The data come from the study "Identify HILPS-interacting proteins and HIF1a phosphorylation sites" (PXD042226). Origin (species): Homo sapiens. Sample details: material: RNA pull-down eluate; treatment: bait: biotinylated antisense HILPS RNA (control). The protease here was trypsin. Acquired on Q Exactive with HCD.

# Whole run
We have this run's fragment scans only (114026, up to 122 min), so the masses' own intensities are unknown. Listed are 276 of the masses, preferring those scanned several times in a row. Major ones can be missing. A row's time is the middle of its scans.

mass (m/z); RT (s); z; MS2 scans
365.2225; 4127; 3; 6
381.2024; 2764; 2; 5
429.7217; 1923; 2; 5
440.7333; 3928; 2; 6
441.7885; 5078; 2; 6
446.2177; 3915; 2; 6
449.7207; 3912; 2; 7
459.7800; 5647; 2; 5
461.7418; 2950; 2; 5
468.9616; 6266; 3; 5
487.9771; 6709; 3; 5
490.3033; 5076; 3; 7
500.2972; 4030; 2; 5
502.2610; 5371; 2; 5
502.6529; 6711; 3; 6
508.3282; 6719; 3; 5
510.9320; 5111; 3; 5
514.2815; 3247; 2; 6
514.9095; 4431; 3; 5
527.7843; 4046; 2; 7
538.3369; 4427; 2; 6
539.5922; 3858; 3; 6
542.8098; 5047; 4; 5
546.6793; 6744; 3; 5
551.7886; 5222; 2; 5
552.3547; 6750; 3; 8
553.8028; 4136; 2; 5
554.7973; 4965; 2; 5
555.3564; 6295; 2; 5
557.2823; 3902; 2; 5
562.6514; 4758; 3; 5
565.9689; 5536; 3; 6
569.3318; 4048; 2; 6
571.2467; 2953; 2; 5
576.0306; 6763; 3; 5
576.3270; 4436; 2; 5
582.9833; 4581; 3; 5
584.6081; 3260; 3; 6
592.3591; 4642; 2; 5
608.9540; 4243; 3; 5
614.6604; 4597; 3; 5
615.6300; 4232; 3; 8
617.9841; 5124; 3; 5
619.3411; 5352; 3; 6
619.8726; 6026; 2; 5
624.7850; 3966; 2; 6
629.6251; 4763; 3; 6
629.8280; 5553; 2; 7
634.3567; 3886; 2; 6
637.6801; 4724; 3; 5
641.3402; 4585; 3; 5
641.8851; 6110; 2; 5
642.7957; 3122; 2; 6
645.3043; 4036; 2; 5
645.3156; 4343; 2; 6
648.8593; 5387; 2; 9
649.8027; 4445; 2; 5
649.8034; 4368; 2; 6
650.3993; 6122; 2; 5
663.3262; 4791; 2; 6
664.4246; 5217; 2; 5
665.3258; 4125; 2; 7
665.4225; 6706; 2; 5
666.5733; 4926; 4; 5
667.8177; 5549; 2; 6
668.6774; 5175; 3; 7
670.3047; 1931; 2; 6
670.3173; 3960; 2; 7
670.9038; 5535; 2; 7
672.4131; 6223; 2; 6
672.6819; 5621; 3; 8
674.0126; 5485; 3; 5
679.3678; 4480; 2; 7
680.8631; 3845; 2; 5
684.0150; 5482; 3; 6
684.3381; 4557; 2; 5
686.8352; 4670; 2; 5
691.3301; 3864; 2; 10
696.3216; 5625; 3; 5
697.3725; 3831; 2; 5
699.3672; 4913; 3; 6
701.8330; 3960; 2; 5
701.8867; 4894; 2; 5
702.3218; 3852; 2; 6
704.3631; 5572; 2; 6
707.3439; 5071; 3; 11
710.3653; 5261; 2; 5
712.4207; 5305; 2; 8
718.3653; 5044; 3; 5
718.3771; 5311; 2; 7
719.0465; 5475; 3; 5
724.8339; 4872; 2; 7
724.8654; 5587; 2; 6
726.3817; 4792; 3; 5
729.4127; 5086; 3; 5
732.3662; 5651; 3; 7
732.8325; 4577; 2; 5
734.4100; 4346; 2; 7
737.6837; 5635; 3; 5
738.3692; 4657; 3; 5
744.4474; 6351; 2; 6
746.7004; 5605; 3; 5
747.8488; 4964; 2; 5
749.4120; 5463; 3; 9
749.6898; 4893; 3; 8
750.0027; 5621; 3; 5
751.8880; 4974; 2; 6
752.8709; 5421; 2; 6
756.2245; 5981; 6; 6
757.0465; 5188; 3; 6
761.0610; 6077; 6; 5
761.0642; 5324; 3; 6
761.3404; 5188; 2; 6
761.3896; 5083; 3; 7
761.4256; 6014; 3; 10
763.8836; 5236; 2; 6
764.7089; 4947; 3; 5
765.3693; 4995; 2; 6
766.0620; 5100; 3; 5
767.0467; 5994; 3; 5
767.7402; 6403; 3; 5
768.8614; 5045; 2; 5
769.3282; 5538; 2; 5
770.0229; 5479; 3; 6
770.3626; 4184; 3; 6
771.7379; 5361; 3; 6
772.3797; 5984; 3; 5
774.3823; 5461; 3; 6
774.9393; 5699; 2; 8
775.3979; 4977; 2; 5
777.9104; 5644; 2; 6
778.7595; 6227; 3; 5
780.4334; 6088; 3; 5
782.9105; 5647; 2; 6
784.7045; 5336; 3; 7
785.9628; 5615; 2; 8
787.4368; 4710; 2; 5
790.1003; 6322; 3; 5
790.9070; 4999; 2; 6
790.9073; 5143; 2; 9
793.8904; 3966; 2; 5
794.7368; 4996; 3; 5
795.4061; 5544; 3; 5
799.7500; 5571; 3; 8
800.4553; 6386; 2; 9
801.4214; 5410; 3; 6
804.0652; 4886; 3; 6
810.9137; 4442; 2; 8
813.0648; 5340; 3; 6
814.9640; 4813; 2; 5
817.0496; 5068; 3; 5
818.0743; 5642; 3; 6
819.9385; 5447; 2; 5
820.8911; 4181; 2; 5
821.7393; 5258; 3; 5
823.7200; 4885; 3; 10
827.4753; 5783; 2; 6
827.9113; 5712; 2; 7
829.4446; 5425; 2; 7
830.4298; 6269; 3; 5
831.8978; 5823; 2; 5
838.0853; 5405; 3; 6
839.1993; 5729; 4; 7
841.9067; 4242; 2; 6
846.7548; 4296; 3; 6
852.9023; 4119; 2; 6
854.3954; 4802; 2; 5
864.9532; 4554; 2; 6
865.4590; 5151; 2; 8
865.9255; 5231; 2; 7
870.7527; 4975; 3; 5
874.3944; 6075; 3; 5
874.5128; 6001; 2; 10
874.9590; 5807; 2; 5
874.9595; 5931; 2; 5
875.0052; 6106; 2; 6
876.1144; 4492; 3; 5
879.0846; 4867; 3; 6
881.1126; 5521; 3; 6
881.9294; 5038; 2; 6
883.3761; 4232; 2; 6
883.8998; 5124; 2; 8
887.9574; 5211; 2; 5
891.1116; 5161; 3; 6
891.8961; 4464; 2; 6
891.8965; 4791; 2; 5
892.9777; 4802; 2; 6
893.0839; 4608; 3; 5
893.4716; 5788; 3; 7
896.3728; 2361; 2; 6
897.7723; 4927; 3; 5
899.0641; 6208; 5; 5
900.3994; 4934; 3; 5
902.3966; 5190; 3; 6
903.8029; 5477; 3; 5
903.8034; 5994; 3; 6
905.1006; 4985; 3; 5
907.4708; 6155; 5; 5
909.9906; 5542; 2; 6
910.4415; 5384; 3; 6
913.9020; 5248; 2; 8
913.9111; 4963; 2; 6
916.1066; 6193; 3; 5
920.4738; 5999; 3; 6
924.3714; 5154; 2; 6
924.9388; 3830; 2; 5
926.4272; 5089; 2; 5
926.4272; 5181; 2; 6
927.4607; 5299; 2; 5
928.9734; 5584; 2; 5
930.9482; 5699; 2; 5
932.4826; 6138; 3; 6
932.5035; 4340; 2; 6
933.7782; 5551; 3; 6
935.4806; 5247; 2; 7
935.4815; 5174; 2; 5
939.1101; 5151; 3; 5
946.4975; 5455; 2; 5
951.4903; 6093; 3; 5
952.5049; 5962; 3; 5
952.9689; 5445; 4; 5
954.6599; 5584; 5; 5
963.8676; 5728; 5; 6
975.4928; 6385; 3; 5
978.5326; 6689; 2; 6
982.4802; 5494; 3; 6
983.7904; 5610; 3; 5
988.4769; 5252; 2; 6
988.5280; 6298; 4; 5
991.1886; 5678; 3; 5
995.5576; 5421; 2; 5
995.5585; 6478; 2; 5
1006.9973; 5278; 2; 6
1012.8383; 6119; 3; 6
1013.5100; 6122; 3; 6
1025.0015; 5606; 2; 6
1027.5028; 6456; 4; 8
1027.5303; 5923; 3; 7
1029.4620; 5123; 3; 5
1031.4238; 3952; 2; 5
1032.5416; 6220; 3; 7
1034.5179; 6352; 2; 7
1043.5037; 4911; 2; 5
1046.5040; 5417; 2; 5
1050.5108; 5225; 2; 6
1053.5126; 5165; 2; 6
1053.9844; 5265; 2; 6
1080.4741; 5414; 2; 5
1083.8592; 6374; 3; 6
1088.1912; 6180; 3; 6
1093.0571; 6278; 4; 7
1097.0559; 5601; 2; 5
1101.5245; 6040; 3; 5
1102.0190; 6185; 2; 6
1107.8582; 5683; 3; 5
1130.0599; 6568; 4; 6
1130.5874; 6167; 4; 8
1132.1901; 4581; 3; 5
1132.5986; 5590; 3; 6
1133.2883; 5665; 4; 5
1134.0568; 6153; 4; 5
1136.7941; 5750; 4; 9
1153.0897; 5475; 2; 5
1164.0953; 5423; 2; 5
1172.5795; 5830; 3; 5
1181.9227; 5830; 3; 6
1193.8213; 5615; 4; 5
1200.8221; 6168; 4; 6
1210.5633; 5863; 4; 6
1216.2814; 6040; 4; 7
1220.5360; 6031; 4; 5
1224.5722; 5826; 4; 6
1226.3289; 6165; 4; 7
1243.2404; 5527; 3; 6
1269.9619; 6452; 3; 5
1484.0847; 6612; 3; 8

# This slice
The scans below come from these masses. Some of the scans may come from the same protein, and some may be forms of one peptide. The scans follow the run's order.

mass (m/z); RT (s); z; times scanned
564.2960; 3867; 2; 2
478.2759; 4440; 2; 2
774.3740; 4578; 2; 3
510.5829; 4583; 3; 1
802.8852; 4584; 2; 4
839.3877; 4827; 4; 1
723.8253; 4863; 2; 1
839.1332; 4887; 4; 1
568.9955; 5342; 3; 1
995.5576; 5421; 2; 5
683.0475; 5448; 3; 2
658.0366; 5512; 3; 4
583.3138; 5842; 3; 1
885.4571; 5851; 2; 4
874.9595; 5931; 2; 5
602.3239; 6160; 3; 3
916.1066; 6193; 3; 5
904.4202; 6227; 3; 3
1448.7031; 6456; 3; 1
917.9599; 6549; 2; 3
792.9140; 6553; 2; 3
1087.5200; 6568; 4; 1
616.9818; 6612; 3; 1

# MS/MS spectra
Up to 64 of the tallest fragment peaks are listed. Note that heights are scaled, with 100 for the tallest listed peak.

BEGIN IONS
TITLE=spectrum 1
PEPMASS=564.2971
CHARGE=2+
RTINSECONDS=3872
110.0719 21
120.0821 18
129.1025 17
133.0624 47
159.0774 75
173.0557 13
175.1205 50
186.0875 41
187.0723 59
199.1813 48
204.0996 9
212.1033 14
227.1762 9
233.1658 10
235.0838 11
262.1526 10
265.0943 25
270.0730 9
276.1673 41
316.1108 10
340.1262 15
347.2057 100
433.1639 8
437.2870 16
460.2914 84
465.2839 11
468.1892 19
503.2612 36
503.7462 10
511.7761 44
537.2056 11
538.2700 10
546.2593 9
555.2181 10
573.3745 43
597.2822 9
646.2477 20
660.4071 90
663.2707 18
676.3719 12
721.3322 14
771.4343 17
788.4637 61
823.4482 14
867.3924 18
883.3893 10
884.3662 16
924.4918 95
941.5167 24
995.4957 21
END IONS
Peptide matches:
- DAH(+15.99)QSLLATR (prob. 90%)
Protein: Pyruvate carboxylase, mitochondrial (PC, P11498)
Fragment matches: 347.21 = y3; 924.49 = y8-NH3; 660.41 = y6; 460.29 = y4; 159.08 = a2; 788.46 = y7; 187.07 = b2; 175.12 = y1; 199.18 = internal LL-CO; 573.37 = y5; 276.17 = y2; 941.52 = y8; 110.07 = immonium H; 468.19 = b4; 771.43 = y7-NH3; 340.13 = b3; 537.21 = b5-H2O; 555.22 = b5; 227.18 = internal LL

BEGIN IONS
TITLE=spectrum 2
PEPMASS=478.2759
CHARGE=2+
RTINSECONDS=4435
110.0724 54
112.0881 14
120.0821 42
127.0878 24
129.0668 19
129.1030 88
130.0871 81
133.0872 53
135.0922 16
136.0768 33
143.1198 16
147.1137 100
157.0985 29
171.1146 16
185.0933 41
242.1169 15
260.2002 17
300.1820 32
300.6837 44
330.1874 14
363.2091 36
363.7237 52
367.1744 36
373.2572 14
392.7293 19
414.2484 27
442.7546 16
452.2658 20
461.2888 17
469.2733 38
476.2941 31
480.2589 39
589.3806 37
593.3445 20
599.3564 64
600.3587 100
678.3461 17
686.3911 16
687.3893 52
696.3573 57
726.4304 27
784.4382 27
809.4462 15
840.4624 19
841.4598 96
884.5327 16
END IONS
Peptide matches:
- AGTHILCIK (prob. 99%)
Protein: Pyruvate carboxylase, mitochondrial (PC, P11498)
Fragment matches: 147.11 = y1; 129.10 = y1-H2O; 130.09 = y1-NH3; 696.36 = b7; 110.07 = immonium H; 363.72 = y6²⁺; 480.26 = b5; 469.27 = precursor-H2O²⁺; 589.38 = y5; 367.17 = b4; 363.21 = y3; 476.29 = y4; 414.25 = y7²⁺; 726.43 = y6; 593.34 = b6; 452.27 = a5; 129.07 = b2; 678.35 = b7-H2O; 260.20 = y2; 442.75 = y8²⁺; 809.45 = b8; 330.19 = internal ILC

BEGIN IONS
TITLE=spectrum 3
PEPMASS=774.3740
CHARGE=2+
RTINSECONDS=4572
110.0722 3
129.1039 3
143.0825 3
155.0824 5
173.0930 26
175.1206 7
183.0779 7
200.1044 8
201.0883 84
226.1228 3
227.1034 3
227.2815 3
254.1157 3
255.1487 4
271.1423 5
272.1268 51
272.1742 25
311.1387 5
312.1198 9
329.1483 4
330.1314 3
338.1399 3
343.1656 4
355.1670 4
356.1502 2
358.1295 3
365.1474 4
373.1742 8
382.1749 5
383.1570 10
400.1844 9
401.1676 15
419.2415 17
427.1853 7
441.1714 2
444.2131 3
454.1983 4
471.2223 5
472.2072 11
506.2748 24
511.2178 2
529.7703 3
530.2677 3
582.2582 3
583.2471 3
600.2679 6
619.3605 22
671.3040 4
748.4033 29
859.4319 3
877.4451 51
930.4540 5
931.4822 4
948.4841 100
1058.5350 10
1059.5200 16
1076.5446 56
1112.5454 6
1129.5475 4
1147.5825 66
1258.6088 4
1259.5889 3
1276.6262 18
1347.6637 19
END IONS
Peptide matches:
- AEAEAQAEELSFPR (prob. 99%)
Protein: Pyruvate carboxylase, mitochondrial (PC, P11498)
Fragment matches: 948.48 = y8; 201.09 = b2; 1147.58 = y10; 1076.54 = y9; 272.13 = b3; 877.45 = y7; 748.40 = y6; 173.09 = a2; 272.17 = y2; 506.27 = y4; 619.36 = y5; 1347.66 = y12; 1276.63 = y11; 419.24 = y3; 1059.52 = y9-NH3; 401.17 = b4; 472.21 = b5; 383.16 = b4-H2O; 1058.54 = y9-H2O; 400.18 = internal AEAQ; 312.12 = internal EAE-H2O; 200.10 = internal AQ; 373.17 = a4; 183.08 = b2-H2O; 175.12 = y1; 600.27 = b6; 311.14 = internal EAQ-H2O; 271.14 = internal AQA; 329.15 = internal EAQ; 1258.61 = y11-H2O; 454.20 = b5-H2O; 671.30 = b7; 255.15 = y2-NH3; 859.43 = y7-H2O; 330.13 = internal EAE; 530.27 = y9-NH3²⁺; 582.26 = b6-H2O; 254.12 = b3-H2O; 529.77 = y9-H2O²⁺; 1259.59 = y11-NH3; 444.21 = a5

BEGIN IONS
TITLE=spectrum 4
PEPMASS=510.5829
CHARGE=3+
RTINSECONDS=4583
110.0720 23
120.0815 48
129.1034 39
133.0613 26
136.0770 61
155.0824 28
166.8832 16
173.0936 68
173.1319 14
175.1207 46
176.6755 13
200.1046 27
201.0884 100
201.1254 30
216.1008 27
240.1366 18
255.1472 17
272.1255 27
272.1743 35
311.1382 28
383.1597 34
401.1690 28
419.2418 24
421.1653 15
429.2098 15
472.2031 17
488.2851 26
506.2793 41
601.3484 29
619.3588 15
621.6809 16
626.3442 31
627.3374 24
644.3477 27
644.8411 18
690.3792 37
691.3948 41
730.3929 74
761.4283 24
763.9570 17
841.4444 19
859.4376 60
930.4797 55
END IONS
Compared with scan 3, this peptide measures about 18.01 Da lighter. Shared peaks include scan 3's b3, b4, b5, y1, y2, y3, y4 and y5. Moved by the same mass: scan 3's y6 to 730.39, y7 to 859.44, y8 to 930.48.
Peptide matches:
- AEAEAQAEE(-18.01)LSFPR (prob. 85%)
Protein: Pyruvate carboxylase, mitochondrial (PC, P11498)
Fragment matches: 201.09 = b2; 730.39 = y6; 173.09 = a2; 859.44 = y7; 930.48 = y8; 120.08 = immonium F; 175.12 = y1; 506.28 = y4; 272.17 = y2; 383.16 = b4-H2O; 201.13 = internal LS; 601.35 = y5-H2O; 401.17 = b4; 200.10 = internal AQ; 272.13 = b3; 419.24 = y3; 472.20 = b5; 255.15 = y2-NH3; 619.36 = y5

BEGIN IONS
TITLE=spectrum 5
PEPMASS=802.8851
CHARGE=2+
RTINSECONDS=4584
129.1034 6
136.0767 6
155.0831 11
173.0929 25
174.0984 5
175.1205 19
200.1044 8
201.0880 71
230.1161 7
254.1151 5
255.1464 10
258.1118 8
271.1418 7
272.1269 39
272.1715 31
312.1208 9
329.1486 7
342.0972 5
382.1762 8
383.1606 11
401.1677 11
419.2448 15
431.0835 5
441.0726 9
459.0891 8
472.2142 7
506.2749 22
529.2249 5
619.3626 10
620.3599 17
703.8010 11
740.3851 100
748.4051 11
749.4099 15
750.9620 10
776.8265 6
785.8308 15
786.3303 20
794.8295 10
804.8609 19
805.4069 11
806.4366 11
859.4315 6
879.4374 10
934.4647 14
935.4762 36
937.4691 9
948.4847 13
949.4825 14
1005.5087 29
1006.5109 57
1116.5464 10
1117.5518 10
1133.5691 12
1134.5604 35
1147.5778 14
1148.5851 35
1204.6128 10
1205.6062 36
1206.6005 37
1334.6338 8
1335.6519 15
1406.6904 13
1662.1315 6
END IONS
Compared with scan 3, this peptide measures about 57.02 Da heavier. Recurring here: scan 3's b4, b5, y1, y2, y3, y4, y5 and y6. Moved by the same mass: that scan's y7 to 934.46, y8 to 1005.51, y9 to 1133.57, y10 to 1204.61.
Peptide matches:
- AEAEAQAE(+57.02)ELSFPR (prob. 70%)
Protein: Pyruvate carboxylase, mitochondrial (PC, P11498), if the peptide is right
Fragment matches: 201.09 = b2; 272.13 = b3; 272.17 = y2; 1005.51 = y8; 173.09 = a2; 506.27 = y4; 175.12 = y1; 419.24 = y3; 934.46 = y7; 1133.57 = y9; 383.16 = b4-H2O; 748.41 = y6; 401.17 = b4; 1117.55 = y9-NH3+i; 619.36 = y5; 1116.55 = y9-NH3; 1204.61 = y10; 255.15 = y2-NH3; 472.21 = b5; 329.15 = internal EAQ; 271.14 = internal AQA; 174.10 = a2+i; 254.12 = b3-H2O

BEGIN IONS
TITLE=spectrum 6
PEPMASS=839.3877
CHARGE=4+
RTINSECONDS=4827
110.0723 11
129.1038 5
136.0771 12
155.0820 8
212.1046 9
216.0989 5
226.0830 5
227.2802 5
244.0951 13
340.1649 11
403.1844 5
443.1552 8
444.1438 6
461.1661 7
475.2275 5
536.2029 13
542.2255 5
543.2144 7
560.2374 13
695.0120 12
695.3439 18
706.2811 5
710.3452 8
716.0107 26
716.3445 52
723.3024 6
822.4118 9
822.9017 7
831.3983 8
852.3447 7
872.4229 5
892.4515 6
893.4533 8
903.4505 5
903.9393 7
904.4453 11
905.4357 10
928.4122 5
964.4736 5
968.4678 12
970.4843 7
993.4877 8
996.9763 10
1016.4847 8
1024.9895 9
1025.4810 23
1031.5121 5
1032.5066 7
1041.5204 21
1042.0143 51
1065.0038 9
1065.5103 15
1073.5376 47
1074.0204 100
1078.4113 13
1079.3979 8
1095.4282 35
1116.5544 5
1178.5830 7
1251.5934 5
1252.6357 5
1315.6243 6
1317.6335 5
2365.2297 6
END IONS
Peptide matches:
- SGNSDVYENEIPGGQ(+0.98)YTNLHFQAHSM(+15.99)GLGSK (prob. 55%)
- SGNSDVYENEIPGGQYTN(+0.98)LHFQAHSM(+15.99)GLGSK (prob. 25%)
- SGNSDVYENEIPGGQYTNLHFQAHSM(+15.99)GLGSK as its M+1 isotope (prob. 15%)
Protein: Pyruvate carboxylase, mitochondrial (PC, P11498)
Fragment matches for the leading candidate: 1074.02 = y20²⁺; 716.34 = y20³⁺; 1042.01 = y20-CH4SO²⁺; 1095.43 = b10; 1025.48 = y19²⁺; 695.34 = y7; 1065.51 = y20-NH3²⁺; 244.10 = internal EN; 536.20 = internal YENE; 560.24 = b6; 1078.41 = b10-NH3; 968.47 = y17²⁺; 136.08 = immonium Y; 904.45 = y16²⁺+i; 110.07 = immonium H; 996.98 = y18²⁺; 1065.00 = y20-H2O²⁺; 822.41 = y15²⁺; 212.10 = internal PGG; 155.08 = internal PG; 443.16 = b5-H2O; 993.49 = y19-CH4SO²⁺; 1016.48 = y19-H2O²⁺; 1178.58 = y11; 461.17 = b5; 543.21 = b6-NH3; 852.34 = b8; 903.94 = y16²⁺; 1315.62 = y12; 444.14 = b5-NH3; 723.30 = b7; 706.28 = b7-NH3; 129.10 = y1-H2O; 542.23 = b6-H2O; 226.08 = internal EN-H2O; 1031.51 = y10; 216.10 = internal TN; 903.45 = y9

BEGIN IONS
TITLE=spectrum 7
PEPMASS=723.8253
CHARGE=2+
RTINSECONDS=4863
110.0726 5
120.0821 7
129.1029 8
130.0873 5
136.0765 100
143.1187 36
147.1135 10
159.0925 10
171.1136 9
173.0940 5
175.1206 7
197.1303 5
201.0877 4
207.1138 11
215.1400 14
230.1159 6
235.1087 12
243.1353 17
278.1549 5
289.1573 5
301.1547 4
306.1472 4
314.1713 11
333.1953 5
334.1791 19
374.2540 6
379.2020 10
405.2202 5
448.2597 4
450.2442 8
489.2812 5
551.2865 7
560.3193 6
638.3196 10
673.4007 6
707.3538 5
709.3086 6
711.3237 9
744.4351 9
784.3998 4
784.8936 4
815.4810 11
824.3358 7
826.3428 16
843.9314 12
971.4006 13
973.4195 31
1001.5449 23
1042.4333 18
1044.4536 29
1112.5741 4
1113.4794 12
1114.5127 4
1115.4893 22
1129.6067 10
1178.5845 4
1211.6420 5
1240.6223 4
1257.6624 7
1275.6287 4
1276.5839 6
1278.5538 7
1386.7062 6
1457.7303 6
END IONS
Peptide matches:
- GLYAAFDC(+57.02)T(-18.01)ATM(+15.99)K (prob. 40%)
- GLYAAFDC(+57.02)TAT(-18.01)M(+15.99)K (prob. 40%)
- GLYAAFD(-18.01)C(+57.02)TATM(+15.99)K (prob. 10%)
Same sequence; the site is what is uncertain.
Protein: Pyruvate carboxylase, mitochondrial (PC, P11498)
Fragment matches for the leading candidate: 136.08 = immonium Y; 143.12 = a2; 334.18 = b3; 1042.43 = y9; 971.40 = y8; 1113.48 = y10; 147.11 = y1; 171.11 = b2; 129.10 = y1-H2O; 120.08 = immonium F; 824.34 = y7; 709.31 = y6; 405.22 = b4; 130.09 = y1-NH3; 306.15 = internal YAA

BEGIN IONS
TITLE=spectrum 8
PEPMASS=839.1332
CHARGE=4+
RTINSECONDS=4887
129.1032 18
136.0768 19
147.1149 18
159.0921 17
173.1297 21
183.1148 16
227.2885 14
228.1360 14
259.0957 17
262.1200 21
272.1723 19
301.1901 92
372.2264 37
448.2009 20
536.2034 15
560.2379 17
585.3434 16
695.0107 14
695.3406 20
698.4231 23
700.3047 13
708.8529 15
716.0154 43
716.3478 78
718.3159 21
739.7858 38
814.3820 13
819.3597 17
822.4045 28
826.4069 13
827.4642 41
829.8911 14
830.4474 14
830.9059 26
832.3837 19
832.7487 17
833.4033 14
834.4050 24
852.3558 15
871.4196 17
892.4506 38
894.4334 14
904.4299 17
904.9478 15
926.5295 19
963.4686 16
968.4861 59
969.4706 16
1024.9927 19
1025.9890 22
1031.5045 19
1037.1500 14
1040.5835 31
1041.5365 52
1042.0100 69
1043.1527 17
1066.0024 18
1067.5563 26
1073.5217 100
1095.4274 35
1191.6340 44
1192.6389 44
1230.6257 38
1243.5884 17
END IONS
Peptide matches:
- SGNSDVYENEIPGGQYTNLHFQAHSM(+15.99)GLGSK (prob. 40%)
Protein: Pyruvate carboxylase, mitochondrial (PC, P11498), if the peptide is right
Fragment matches: 1073.52 = y20²⁺; 716.35 = y20³⁺+i; 716.02 = y20³⁺; 1095.43 = b10; 822.40 = y15²⁺; 695.34 = y7; 1031.50 = y10; 1024.99 = y19²⁺; 136.08 = immonium Y; 129.10 = y1-H2O; 147.11 = y1; 560.24 = b6; 852.36 = b8; 536.20 = internal YENE; 228.14 = internal GLG; 814.38 = y8-H2O

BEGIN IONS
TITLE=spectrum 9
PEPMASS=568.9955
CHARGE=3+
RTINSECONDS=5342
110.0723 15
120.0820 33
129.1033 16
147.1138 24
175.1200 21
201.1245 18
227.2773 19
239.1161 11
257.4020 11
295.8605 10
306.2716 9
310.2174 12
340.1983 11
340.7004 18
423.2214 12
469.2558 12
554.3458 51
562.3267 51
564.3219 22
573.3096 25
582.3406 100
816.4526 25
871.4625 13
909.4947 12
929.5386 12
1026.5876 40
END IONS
Peptide matches:
- RPGASLPPLDLQALEK (prob. 90%)
Protein: Pyruvate carboxylase, mitochondrial (PC, P11498)
Fragment matches: 582.34 = b6; 554.35 = a6; 562.33 = y10²⁺; 1026.59 = y9; 816.45 = y7; 147.11 = y1; 201.12 = internal SL; 129.10 = y1-H2O; 469.26 = b5; 929.54 = y8; 340.20 = b7²⁺

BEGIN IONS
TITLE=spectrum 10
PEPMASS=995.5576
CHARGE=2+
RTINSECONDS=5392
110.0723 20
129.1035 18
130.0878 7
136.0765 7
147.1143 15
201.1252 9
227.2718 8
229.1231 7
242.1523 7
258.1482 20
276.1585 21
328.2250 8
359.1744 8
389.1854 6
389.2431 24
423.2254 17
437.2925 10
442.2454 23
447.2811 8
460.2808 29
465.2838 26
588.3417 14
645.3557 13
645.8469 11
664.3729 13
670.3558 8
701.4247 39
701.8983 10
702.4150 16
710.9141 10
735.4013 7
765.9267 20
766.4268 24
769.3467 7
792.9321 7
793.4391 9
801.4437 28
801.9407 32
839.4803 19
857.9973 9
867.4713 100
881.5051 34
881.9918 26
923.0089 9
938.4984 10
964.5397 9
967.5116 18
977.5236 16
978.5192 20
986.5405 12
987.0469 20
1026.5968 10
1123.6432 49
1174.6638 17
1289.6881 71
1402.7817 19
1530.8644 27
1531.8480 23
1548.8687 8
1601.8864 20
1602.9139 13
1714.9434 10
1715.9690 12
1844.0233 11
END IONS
Relative to scan 9, the neutral mass is about 285.14 Da heavier. Recurring here: that scan's y1 and y9. Moved by the same mass: scan 9's b6 to 867.47 (b9 here).
Peptide matches:
- VEGRPGASLPPLDLQALEK (prob. 99%)
Protein: Pyruvate carboxylase, mitochondrial (PC, P11498)
Fragment matches: 867.47 = b9; 1289.69 = b13; 1123.64 = y10; 701.42 = y6; 881.51 = y17²⁺; 801.94 = b16²⁺+i; 460.28 = y4; 801.44 = b16²⁺; 1530.86 = y15-H2O; 389.24 = y3; 766.43 = y15-NH3²⁺; 442.25 = b4; 1531.85 = y15-NH3; 276.16 = y2; 765.93 = b15²⁺; 1601.89 = b16; 258.15 = a3; 987.05 = precursor-NH3²⁺; 839.48 = a9; 1402.78 = b14; 129.10 = y1-H2O; 423.23 = internal PPLD; 1174.66 = b12; 147.11 = y1; 588.34 = y5; 664.37 = internal PPLDLQ; 645.36 = b13²⁺; 986.54 = precursor-H2O²⁺; 1844.02 = b18; 1026.60 = y9; 1714.94 = b17; 701.90 = b14²⁺; 858.00 = b17²⁺; 793.44 = b16-NH3²⁺+i; 201.13 = a2; 964.54 = b10; 1548.87 = y15; 242.15 = internal LQ; 792.93 = b16-NH3²⁺; 229.12 = b2; 130.09 = y1-NH3

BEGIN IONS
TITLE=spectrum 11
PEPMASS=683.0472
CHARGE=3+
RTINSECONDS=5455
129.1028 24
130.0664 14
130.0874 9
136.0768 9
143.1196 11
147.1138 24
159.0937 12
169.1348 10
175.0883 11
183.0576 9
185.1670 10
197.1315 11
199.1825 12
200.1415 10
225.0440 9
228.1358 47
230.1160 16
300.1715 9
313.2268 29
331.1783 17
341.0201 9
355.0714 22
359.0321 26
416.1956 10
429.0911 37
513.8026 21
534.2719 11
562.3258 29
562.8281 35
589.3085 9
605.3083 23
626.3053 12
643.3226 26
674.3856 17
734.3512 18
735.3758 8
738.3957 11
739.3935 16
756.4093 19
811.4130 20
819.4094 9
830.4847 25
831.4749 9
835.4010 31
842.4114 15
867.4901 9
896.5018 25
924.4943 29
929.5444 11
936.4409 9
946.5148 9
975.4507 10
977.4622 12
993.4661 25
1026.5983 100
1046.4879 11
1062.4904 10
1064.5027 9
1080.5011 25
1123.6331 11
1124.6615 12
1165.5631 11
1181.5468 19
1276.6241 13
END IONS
Peptide matches:
- (+57.02)-VEGRPGASLPPLDLQALEK (prob. 15%)
- VE(+57.02)GRPGASLPPLDLQALEK (prob. 15%)
Same sequence; the site is what is uncertain.
Protein: Pyruvate carboxylase, mitochondrial (PC, P11498), if the peptide is right
Fragment matches for the leading candidate: 1026.60 = y9; 562.83 = y10²⁺+i; 924.49 = b9; 562.33 = y10²⁺; 896.50 = a9; 129.10 = a1; 147.11 = y1; 513.80 = y9²⁺; 811.41 = b8; 130.07 = y2-NH3²⁺; 1123.63 = y10; 929.54 = y8; 130.09 = y1-NH3

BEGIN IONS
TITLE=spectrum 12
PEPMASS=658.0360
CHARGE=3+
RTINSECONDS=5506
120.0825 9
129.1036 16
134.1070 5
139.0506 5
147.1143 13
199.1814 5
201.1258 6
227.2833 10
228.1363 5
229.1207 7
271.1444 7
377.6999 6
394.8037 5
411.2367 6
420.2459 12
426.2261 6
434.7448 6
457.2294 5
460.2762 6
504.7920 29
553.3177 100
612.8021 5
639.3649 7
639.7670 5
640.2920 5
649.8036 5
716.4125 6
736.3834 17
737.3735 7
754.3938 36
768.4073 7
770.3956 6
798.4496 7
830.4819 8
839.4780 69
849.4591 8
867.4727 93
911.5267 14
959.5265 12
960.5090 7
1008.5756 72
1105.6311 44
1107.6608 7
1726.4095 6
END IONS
Peptide matches:
- VEGRPGASLPPLD(-18.01)LQALEK (prob. 35%)
Protein: Pyruvate carboxylase, mitochondrial (PC, P11498), if the peptide is right
Fragment matches: 553.32 = y10²⁺; 867.47 = b9; 1008.58 = y9; 839.48 = a9; 1105.63 = y10; 754.39 = b8; 504.79 = y9²⁺; 736.38 = b8-H2O; 129.10 = y1-H2O; 911.53 = y8; 147.11 = y1; 849.46 = b9-H2O; 737.37 = b8-NH3; 229.12 = b2; 798.45 = y7; 201.13 = a2; 377.70 = b8²⁺; 460.28 = y4

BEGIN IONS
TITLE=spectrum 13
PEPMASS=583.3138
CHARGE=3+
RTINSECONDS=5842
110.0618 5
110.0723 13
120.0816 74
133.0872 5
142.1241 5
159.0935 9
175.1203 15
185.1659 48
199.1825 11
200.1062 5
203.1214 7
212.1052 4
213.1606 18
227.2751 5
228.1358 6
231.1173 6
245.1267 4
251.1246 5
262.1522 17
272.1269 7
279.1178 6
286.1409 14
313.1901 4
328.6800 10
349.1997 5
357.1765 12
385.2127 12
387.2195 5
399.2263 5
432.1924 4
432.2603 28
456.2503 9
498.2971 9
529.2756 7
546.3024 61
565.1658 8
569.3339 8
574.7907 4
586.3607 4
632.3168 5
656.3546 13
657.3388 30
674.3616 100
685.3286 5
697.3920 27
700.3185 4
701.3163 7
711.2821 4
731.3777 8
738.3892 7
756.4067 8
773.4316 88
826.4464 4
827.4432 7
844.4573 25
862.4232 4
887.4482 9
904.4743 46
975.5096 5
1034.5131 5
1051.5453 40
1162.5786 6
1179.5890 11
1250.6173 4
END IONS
Peptide matches:
- IVGDLAQFMVQNGLSR (prob. 99%)
Protein: Pyruvate carboxylase, mitochondrial (PC, P11498)
Fragment matches: 674.36 = y6; 773.43 = y7; 120.08 = immonium F; 546.30 = y5; 185.17 = a2; 904.47 = y8; 1051.55 = y9; 657.34 = y6-NH3; 432.26 = y4; 697.39 = b7; 844.46 = b8; 213.16 = b2; 262.15 = y2; 175.12 = y1; 286.14 = internal GDL; 656.35 = y6-H2O; 357.18 = internal GDLA; 385.21 = b4; 1179.59 = y10; 328.68 = y6-H2O²⁺; 887.45 = y8-NH3; 498.30 = b5; 756.41 = y7-NH3; 569.33 = b6; 272.13 = internal VGD; 529.28 = y5-NH3; 203.12 = internal MV-CO; 827.44 = b8-NH3; 1162.58 = y10-NH3; 279.12 = internal FM; 228.14 = internal VQ; 231.12 = internal MV; 1034.51 = y9-NH3; 387.22 = y7²⁺; 251.12 = internal FM-CO; 200.11 = internal AQ; 975.51 = b9; 313.19 = internal LAQ; 245.13 = y2-NH3; 826.45 = b8-H2O

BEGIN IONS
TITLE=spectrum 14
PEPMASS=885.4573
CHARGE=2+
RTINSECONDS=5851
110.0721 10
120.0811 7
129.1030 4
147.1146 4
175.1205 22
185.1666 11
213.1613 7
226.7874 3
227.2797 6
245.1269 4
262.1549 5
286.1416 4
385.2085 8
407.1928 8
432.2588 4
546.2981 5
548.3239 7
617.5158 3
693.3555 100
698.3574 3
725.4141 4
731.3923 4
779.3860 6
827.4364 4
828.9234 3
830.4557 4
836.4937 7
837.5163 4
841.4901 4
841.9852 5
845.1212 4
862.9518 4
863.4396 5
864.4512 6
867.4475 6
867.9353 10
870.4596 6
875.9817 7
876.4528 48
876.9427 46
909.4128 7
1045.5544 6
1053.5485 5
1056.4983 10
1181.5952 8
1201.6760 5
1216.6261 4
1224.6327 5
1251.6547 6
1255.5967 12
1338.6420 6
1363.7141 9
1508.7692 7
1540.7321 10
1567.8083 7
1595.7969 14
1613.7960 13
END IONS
Peptide matches:
- IVGDLAQFMVQNGLSR, carrying a sodium ion in place of a proton (+21.982 Da) at an undetermined site (prob. 35%)
Protein: Pyruvate carboxylase, mitochondrial (PC, P11498), if the peptide is right
Fragment matches: 876.45 = precursor-H2O²⁺; 876.94 = precursor-NH3²⁺; 175.12 = y1; 1595.80 = b15; 185.17 = a2; 1540.73 = y14-NH3; 1363.71 = y12; 407.19 = b4; 120.08 = immonium F; 1508.77 = b14; 213.16 = b2; 1567.81 = a15; 1338.64 = b12; 779.39 = y14²⁺; 1224.63 = b11; 546.30 = y5; 262.15 = y2; 245.13 = y2-NH3; 432.26 = y4; 828.92 = y15²⁺

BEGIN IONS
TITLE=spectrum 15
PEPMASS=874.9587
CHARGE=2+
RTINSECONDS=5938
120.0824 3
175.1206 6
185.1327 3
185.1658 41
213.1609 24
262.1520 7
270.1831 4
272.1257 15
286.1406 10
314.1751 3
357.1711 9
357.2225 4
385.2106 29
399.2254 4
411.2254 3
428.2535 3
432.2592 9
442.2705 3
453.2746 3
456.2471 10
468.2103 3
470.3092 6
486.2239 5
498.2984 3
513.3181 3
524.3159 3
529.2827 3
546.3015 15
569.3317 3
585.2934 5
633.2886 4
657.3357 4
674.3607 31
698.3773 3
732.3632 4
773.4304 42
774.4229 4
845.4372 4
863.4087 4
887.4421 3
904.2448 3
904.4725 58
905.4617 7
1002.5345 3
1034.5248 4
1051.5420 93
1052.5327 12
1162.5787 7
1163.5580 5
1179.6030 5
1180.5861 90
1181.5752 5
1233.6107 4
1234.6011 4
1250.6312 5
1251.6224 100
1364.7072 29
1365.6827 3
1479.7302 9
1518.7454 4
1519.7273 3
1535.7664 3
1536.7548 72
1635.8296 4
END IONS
Compared with scan 13, this peptide measures about 0.98 Da heavier. Recurring here: scan 13's y1, y2, y4, y5, y6, y7, y8 and y9. Moved by the same mass: that scan's b7 to 698.38, b8 to 845.44, y10 to 1180.59.
Peptide matches:
- IVGDLAQ(+0.98)FMVQNGLSR (prob. 99%)
Protein: Pyruvate carboxylase, mitochondrial (PC, P11498)
Fragment matches: 1251.62 = y11; 1051.54 = y9; 1180.59 = y10; 1536.75 = y14; 904.47 = y8; 773.43 = y7; 185.17 = a2; 674.36 = y6; 385.21 = b4; 1364.71 = y12; 213.16 = b2; 272.13 = internal VGD; 546.30 = y5; 286.14 = internal GDL; 1479.73 = y13; 432.26 = y4; 1162.58 = y10-H2O; 262.15 = y2; 175.12 = y1; 1163.56 = y10-NH3; 357.22 = y3-H2O; 1518.75 = y14-H2O; 1234.60 = y11-NH3; 1233.61 = y11-H2O; 1635.83 = y15; 657.34 = y6-NH3; 270.18 = b3; 845.44 = b8; 569.33 = b6; 698.38 = b7; 887.44 = y8-NH3; 498.30 = b5; 314.18 = internal LAQ(+0.98); 120.08 = immonium F; 1519.73 = y14-NH3

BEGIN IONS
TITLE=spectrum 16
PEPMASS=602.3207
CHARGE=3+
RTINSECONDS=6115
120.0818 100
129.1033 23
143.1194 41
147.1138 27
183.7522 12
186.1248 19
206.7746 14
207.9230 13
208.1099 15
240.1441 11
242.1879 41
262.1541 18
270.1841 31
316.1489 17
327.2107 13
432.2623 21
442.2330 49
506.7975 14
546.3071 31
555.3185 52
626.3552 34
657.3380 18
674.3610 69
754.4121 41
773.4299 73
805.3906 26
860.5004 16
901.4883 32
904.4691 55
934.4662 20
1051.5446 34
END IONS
Against scan 13, this peptide measures about 57.02 Da heavier. Recurring here: scan 13's y2, y4, y5, y6, y7, y8 and y9. Shifted by that mass: that scan's b2 to 270.18, b4 to 442.23, b5 to 555.32, b6 to 626.36, b7 to 754.41.
Peptide matches:
- (+57.02)-IVGDLAQFMVQNGLSR (prob. 75%)
Protein: Pyruvate carboxylase, mitochondrial (PC, P11498), if the peptide is right
Fragment matches: 120.08 = immonium F; 773.43 = y7; 674.36 = y6; 904.47 = y8; 555.32 = b5; 442.23 = b4; 242.19 = a2; 143.12 = a1; 754.41 = b7; 1051.54 = y9; 626.36 = b6; 901.49 = b8; 270.18 = b2; 546.31 = y5; 432.26 = y4; 657.34 = y6-NH3; 262.15 = y2; 327.21 = b3

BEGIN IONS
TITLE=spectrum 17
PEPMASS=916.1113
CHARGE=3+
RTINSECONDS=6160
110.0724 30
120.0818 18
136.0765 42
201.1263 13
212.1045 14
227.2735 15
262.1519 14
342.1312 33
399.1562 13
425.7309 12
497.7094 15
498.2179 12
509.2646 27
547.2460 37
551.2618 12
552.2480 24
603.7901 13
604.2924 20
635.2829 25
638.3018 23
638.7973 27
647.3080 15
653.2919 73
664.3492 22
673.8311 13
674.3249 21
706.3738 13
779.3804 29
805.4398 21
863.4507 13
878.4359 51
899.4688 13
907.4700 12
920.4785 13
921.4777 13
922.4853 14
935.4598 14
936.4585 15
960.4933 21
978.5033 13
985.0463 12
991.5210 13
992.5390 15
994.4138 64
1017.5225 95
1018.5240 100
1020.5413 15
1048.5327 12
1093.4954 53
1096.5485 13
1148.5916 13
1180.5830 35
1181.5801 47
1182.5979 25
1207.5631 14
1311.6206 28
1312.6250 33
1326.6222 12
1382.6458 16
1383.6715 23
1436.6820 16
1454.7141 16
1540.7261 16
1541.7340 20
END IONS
Peptide matches:
- HGEEVTPEDVLSAAMYPDVFAH(+57.02)FK (prob. 35%)
Protein: Pyruvate carboxylase, mitochondrial (PC, P11498), if the peptide is right
Fragment matches: 1018.52 = y8+i; 1017.52 = y8; 653.29 = b6; 994.41 = b9; 1093.50 = b10; 1181.58 = y9+i; 136.08 = immonium Y; 547.25 = b10²⁺; 1180.58 = y9; 342.13 = internal PED; 1312.63 = y10+i; 110.07 = immonium H; 1311.62 = y10; 509.26 = y8²⁺; 635.28 = b6-H2O; 552.25 = b5; 638.30 = b12-H2O²⁺; 805.44 = y6; 1541.73 = y13+i; 120.08 = immonium F; 1382.65 = y11; 1540.73 = y13; 1436.68 = y12-NH3; 497.71 = b9²⁺; 647.31 = b12²⁺; 922.49 = y7+2i; 603.79 = b11²⁺; 673.83 = b13-H2O²⁺; 921.48 = y7+i; 920.48 = y7; 201.13 = internal VT; 706.37 = y5

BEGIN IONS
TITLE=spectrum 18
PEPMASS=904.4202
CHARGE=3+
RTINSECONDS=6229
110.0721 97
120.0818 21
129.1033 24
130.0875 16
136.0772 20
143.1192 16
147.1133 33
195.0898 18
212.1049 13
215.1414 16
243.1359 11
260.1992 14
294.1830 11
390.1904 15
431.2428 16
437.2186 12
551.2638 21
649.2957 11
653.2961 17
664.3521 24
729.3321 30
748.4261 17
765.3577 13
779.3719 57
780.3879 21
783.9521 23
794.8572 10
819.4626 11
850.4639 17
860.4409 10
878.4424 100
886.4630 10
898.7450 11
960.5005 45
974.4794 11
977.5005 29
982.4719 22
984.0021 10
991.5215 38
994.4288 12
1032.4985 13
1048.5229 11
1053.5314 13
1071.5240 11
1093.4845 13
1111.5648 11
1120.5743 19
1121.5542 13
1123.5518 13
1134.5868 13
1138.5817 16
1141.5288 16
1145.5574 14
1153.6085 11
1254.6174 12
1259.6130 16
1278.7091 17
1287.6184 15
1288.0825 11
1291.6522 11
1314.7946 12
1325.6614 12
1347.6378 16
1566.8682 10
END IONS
Peptide matches: unassigned

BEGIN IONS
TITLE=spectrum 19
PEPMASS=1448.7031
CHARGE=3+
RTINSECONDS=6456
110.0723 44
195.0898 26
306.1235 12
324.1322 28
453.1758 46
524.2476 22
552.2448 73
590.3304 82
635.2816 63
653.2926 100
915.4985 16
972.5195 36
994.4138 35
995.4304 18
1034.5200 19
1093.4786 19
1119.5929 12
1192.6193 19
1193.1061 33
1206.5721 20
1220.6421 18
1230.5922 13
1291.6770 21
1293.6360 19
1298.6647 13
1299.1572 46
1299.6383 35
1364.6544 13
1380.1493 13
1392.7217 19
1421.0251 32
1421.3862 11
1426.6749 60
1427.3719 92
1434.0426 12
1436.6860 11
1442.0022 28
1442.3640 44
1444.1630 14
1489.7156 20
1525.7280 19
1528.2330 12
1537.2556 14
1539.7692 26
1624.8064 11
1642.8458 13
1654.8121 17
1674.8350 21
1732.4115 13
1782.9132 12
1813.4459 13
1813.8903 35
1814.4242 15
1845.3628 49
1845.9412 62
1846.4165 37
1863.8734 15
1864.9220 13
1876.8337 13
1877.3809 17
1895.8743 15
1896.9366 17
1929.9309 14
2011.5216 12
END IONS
Peptide matches:
- HGEEVTPEDVLSAAM(+15.99)YPDVFAHFKDFTATFGPLDSLNTR as its M+3 isotope (prob. 98%)
Protein: Pyruvate carboxylase, mitochondrial (PC, P11498)
Fragment matches: 653.29 = b6; 590.33 = y5; 552.24 = b5; 635.28 = b6-H2O; 1299.16 = y23²⁺+i; 453.18 = b4; 110.07 = immonium H; 972.52 = y9; 994.41 = b9; 1442.00 = precursor-NH3³⁺; 324.13 = b3; 1539.77 = y14; 195.09 = b2; 524.25 = a5; 1291.68 = y12; 1206.57 = b11; 1093.48 = b10; 1392.72 = y13; 1525.73 = b27²⁺; 1192.62 = y21²⁺; 1220.64 = y11; 1654.81 = y15; 915.50 = y8; 1298.66 = y23²⁺; 1364.65 = b13; 1119.59 = y10; 1782.91 = y16; 306.12 = b3-H2O; 1624.81 = y29²⁺

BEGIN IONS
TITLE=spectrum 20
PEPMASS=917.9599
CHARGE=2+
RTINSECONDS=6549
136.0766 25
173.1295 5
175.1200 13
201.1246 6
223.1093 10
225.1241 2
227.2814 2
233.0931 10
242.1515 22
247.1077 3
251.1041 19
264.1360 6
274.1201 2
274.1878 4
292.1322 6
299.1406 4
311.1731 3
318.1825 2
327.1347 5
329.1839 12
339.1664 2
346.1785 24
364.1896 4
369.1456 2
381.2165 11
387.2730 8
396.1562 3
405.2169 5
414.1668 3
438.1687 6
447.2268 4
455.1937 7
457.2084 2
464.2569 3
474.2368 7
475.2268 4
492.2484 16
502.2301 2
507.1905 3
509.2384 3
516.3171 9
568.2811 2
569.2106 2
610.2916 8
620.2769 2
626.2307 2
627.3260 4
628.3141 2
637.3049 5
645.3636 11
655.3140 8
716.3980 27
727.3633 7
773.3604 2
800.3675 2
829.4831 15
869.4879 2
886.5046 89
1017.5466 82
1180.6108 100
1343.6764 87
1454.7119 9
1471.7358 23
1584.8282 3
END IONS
Peptide matches:
- YSLQYYMGLAEELVR (prob. 99%)
Protein: Pyruvate carboxylase, mitochondrial (PC, P11498)
Fragment matches: 1180.61 = y10; 886.50 = y8; 1343.68 = y11; 1017.55 = y9; 716.40 = y6; 136.08 = immonium Y; 346.18 = b3-H2O; 1471.74 = y12; 242.15 = internal LQ; 251.10 = b2; 492.25 = b4; 829.48 = y7; 175.12 = y1; 329.18 = internal SLQ; 645.36 = y5; 223.11 = a2; 233.09 = b2-H2O; 1454.71 = y12-NH3; 516.32 = y4; 387.27 = y3; 655.31 = b5; 727.36 = y12-H2O²⁺; 455.19 = internal QYY; 474.24 = b4-H2O; 201.12 = internal SL; 292.13 = internal QY; 264.14 = internal QY-CO; 327.13 = internal YY; 173.13 = internal SL-CO; 637.30 = b5-H2O; 405.22 = internal LQY; 364.19 = b3; 274.19 = y2; 475.23 = b4-NH3; 299.14 = internal YY-CO; 311.17 = internal SLQ-H2O; 464.26 = a4; 1584.83 = y13; 800.37 = b6-H2O; 568.28 = internal LQYY

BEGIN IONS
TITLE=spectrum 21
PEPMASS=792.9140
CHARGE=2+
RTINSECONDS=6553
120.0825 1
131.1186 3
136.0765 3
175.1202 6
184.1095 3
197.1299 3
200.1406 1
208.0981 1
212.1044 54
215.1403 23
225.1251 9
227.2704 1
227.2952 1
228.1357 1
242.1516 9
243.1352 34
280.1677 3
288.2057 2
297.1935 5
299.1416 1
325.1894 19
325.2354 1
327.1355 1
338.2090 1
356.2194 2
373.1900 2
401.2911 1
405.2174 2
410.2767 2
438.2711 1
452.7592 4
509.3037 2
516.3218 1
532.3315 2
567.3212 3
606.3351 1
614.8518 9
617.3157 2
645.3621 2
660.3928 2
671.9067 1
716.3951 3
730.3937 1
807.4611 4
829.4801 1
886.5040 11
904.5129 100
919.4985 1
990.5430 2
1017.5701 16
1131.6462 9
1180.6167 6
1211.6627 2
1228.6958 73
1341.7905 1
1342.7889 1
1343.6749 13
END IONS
Against scan 20, the neutral mass is about 250.09 Da lighter. Shared peaks include scan 20's y1, y4, y5, y6, y7, y8, y10 and y11. Moved by the same mass: scan 20's b4 to 242.15 (b2 here), b5 to 405.22 (b3 here).
Peptide matches:
- LQYYMGLAEELVR (prob. 90%)
Protein: Pyruvate carboxylase, mitochondrial (PC, P11498)
Fragment matches: 1343.67 = y11; 886.50 = y8; 242.15 = b2; 225.13 = b2-NH3; 1180.62 = y10; 175.12 = y1; 716.40 = y6; 136.08 = immonium Y; 405.22 = b3; 645.36 = y5; 516.32 = y4; 829.48 = y7

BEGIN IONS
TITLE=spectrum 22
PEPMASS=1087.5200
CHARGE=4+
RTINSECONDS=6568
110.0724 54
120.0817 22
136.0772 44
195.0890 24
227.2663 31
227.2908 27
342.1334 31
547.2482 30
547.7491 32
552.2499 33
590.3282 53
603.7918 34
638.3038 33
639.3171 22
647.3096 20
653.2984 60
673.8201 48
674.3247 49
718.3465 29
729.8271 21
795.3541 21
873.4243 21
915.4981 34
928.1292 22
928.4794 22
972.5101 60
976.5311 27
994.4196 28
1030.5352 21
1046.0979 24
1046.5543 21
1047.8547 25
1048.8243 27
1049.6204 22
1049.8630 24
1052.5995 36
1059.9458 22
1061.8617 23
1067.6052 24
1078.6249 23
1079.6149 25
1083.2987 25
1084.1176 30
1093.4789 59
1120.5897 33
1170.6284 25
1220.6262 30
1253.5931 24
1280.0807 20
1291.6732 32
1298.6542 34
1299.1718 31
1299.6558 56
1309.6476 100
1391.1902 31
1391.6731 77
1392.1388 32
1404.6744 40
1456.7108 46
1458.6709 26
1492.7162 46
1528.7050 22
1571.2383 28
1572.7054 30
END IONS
Peptide matches:
- HGEEVTPEDVLSAAMYPDVFAHFKDFTATFGPLDSLNTR with a sodium ion in place of a proton (+21.982 Da); the site is not settled (prob. 40%)
Protein: Pyruvate carboxylase, mitochondrial (PC, P11498), if the peptide is right
Fragment matches: 1309.65 = y23²⁺; 1391.67 = b38³⁺; 972.51 = y9; 653.30 = b6; 1093.48 = b10; 110.07 = immonium H; 590.33 = y5; 674.32 = b13-H2O²⁺+i; 673.82 = b13-H2O²⁺; 1456.71 = y25²⁺; 136.08 = immonium Y; 603.79 = b11²⁺; 915.50 = y8; 552.25 = b5; 638.30 = b12-H2O²⁺; 1291.67 = y12; 547.75 = b10²⁺+i; 1391.19 = y24²⁺; 342.13 = internal PED; 1220.63 = y11; 547.25 = b10²⁺; 718.35 = b14²⁺; 994.42 = b9; 1571.24 = y28²⁺; 1047.85 = y28³⁺; 195.09 = b2; 120.08 = immonium F; 1528.71 = b27²⁺; 873.42 = y23³⁺; 647.31 = b12²⁺

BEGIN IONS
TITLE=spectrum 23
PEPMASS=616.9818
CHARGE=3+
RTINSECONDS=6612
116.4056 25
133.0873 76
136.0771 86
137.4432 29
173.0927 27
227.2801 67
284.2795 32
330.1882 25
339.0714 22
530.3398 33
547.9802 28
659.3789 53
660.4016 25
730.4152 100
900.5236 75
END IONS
Peptide matches:
- YSLQYYMGLAEE(+14.02)LVR (prob. 35%)
Protein: Pyruvate carboxylase, mitochondrial (PC, P11498), if the peptide is right
Fragment matches: 730.42 = y6; 136.08 = immonium Y; 900.52 = y8; 659.38 = y5; 530.34 = y4

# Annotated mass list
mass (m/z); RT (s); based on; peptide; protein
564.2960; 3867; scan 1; DAH(+15.99)QSLLATR; PC
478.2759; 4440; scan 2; AGTHILCIK; PC
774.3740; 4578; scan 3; AEAEAQAEELSFPR; PC
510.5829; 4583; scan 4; AEAEAQAEE(-18.01)LSFPR; PC
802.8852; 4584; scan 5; AEAEAQAE(+57.02)ELSFPR (uncertain); PC, if the peptide is right
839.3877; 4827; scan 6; SGNSDVYENEIPGGQ(+0.98)YTNLHFQAHSM(+15.99)GLGSK (modification uncertain); PC
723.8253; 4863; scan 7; GLYAAFDC(+57.02)T(-18.01)ATM(+15.99)K (site uncertain); PC
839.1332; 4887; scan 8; SGNSDVYENEIPGGQYTNLHFQAHSM(+15.99)GLGSK (only a guess); PC, if the peptide is right
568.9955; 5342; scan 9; RPGASLPPLDLQALEK; PC
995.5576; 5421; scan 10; VEGRPGASLPPLDLQALEK; PC
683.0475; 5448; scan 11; (+57.02)-VEGRPGASLPPLDLQALEK (only a guess); PC, if the peptide is right
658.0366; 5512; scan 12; VEGRPGASLPPLD(-18.01)LQALEK (only a guess); PC, if the peptide is right
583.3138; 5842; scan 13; IVGDLAQFMVQNGLSR; PC
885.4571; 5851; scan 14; IVGDLAQFMVQNGLSR + a sodium ion in place of a proton (+21.982 Da) (site open) (only a guess); PC, if the peptide is right
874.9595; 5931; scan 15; IVGDLAQ(+0.98)FMVQNGLSR; PC
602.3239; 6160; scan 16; (+57.02)-IVGDLAQFMVQNGLSR (uncertain); PC, if the peptide is right
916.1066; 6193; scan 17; HGEEVTPEDVLSAAMYPDVFAH(+57.02)FK (only a guess); PC, if the peptide is right
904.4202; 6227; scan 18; no label; -
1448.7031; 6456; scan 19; HGEEVTPEDVLSAAM(+15.99)YPDVFAHFKDFTATFGPLDSLNTR as its M+3 isotope; PC
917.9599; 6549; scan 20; YSLQYYMGLAEELVR; PC
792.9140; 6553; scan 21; LQYYMGLAEELVR; PC
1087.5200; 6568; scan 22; HGEEVTPEDVLSAAMYPDVFAHFKDFTATFGPLDSLNTR, carrying a sodium ion in place of a proton (+21.982 Da) at an undetermined site (only a guess); PC, if the peptide is right
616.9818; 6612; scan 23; YSLQYYMGLAEE(+14.02)LVR (only a guess); PC, if the peptide is right

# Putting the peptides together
- Scans 1, 2, 3, 4, 6, 7, 9, 10, 13, 15, 19, 20 and 21: 11 peptides of Pyruvate carboxylase, mitochondrial (PC, P11498). These scans cover residues 572-581, 718-741, 843-886, 913-942, 974-992 and 998-1036 of its 1178 residues. Scans 5, 8, 11, 12, 14, 16, 17, 22 and 23 may belong here too.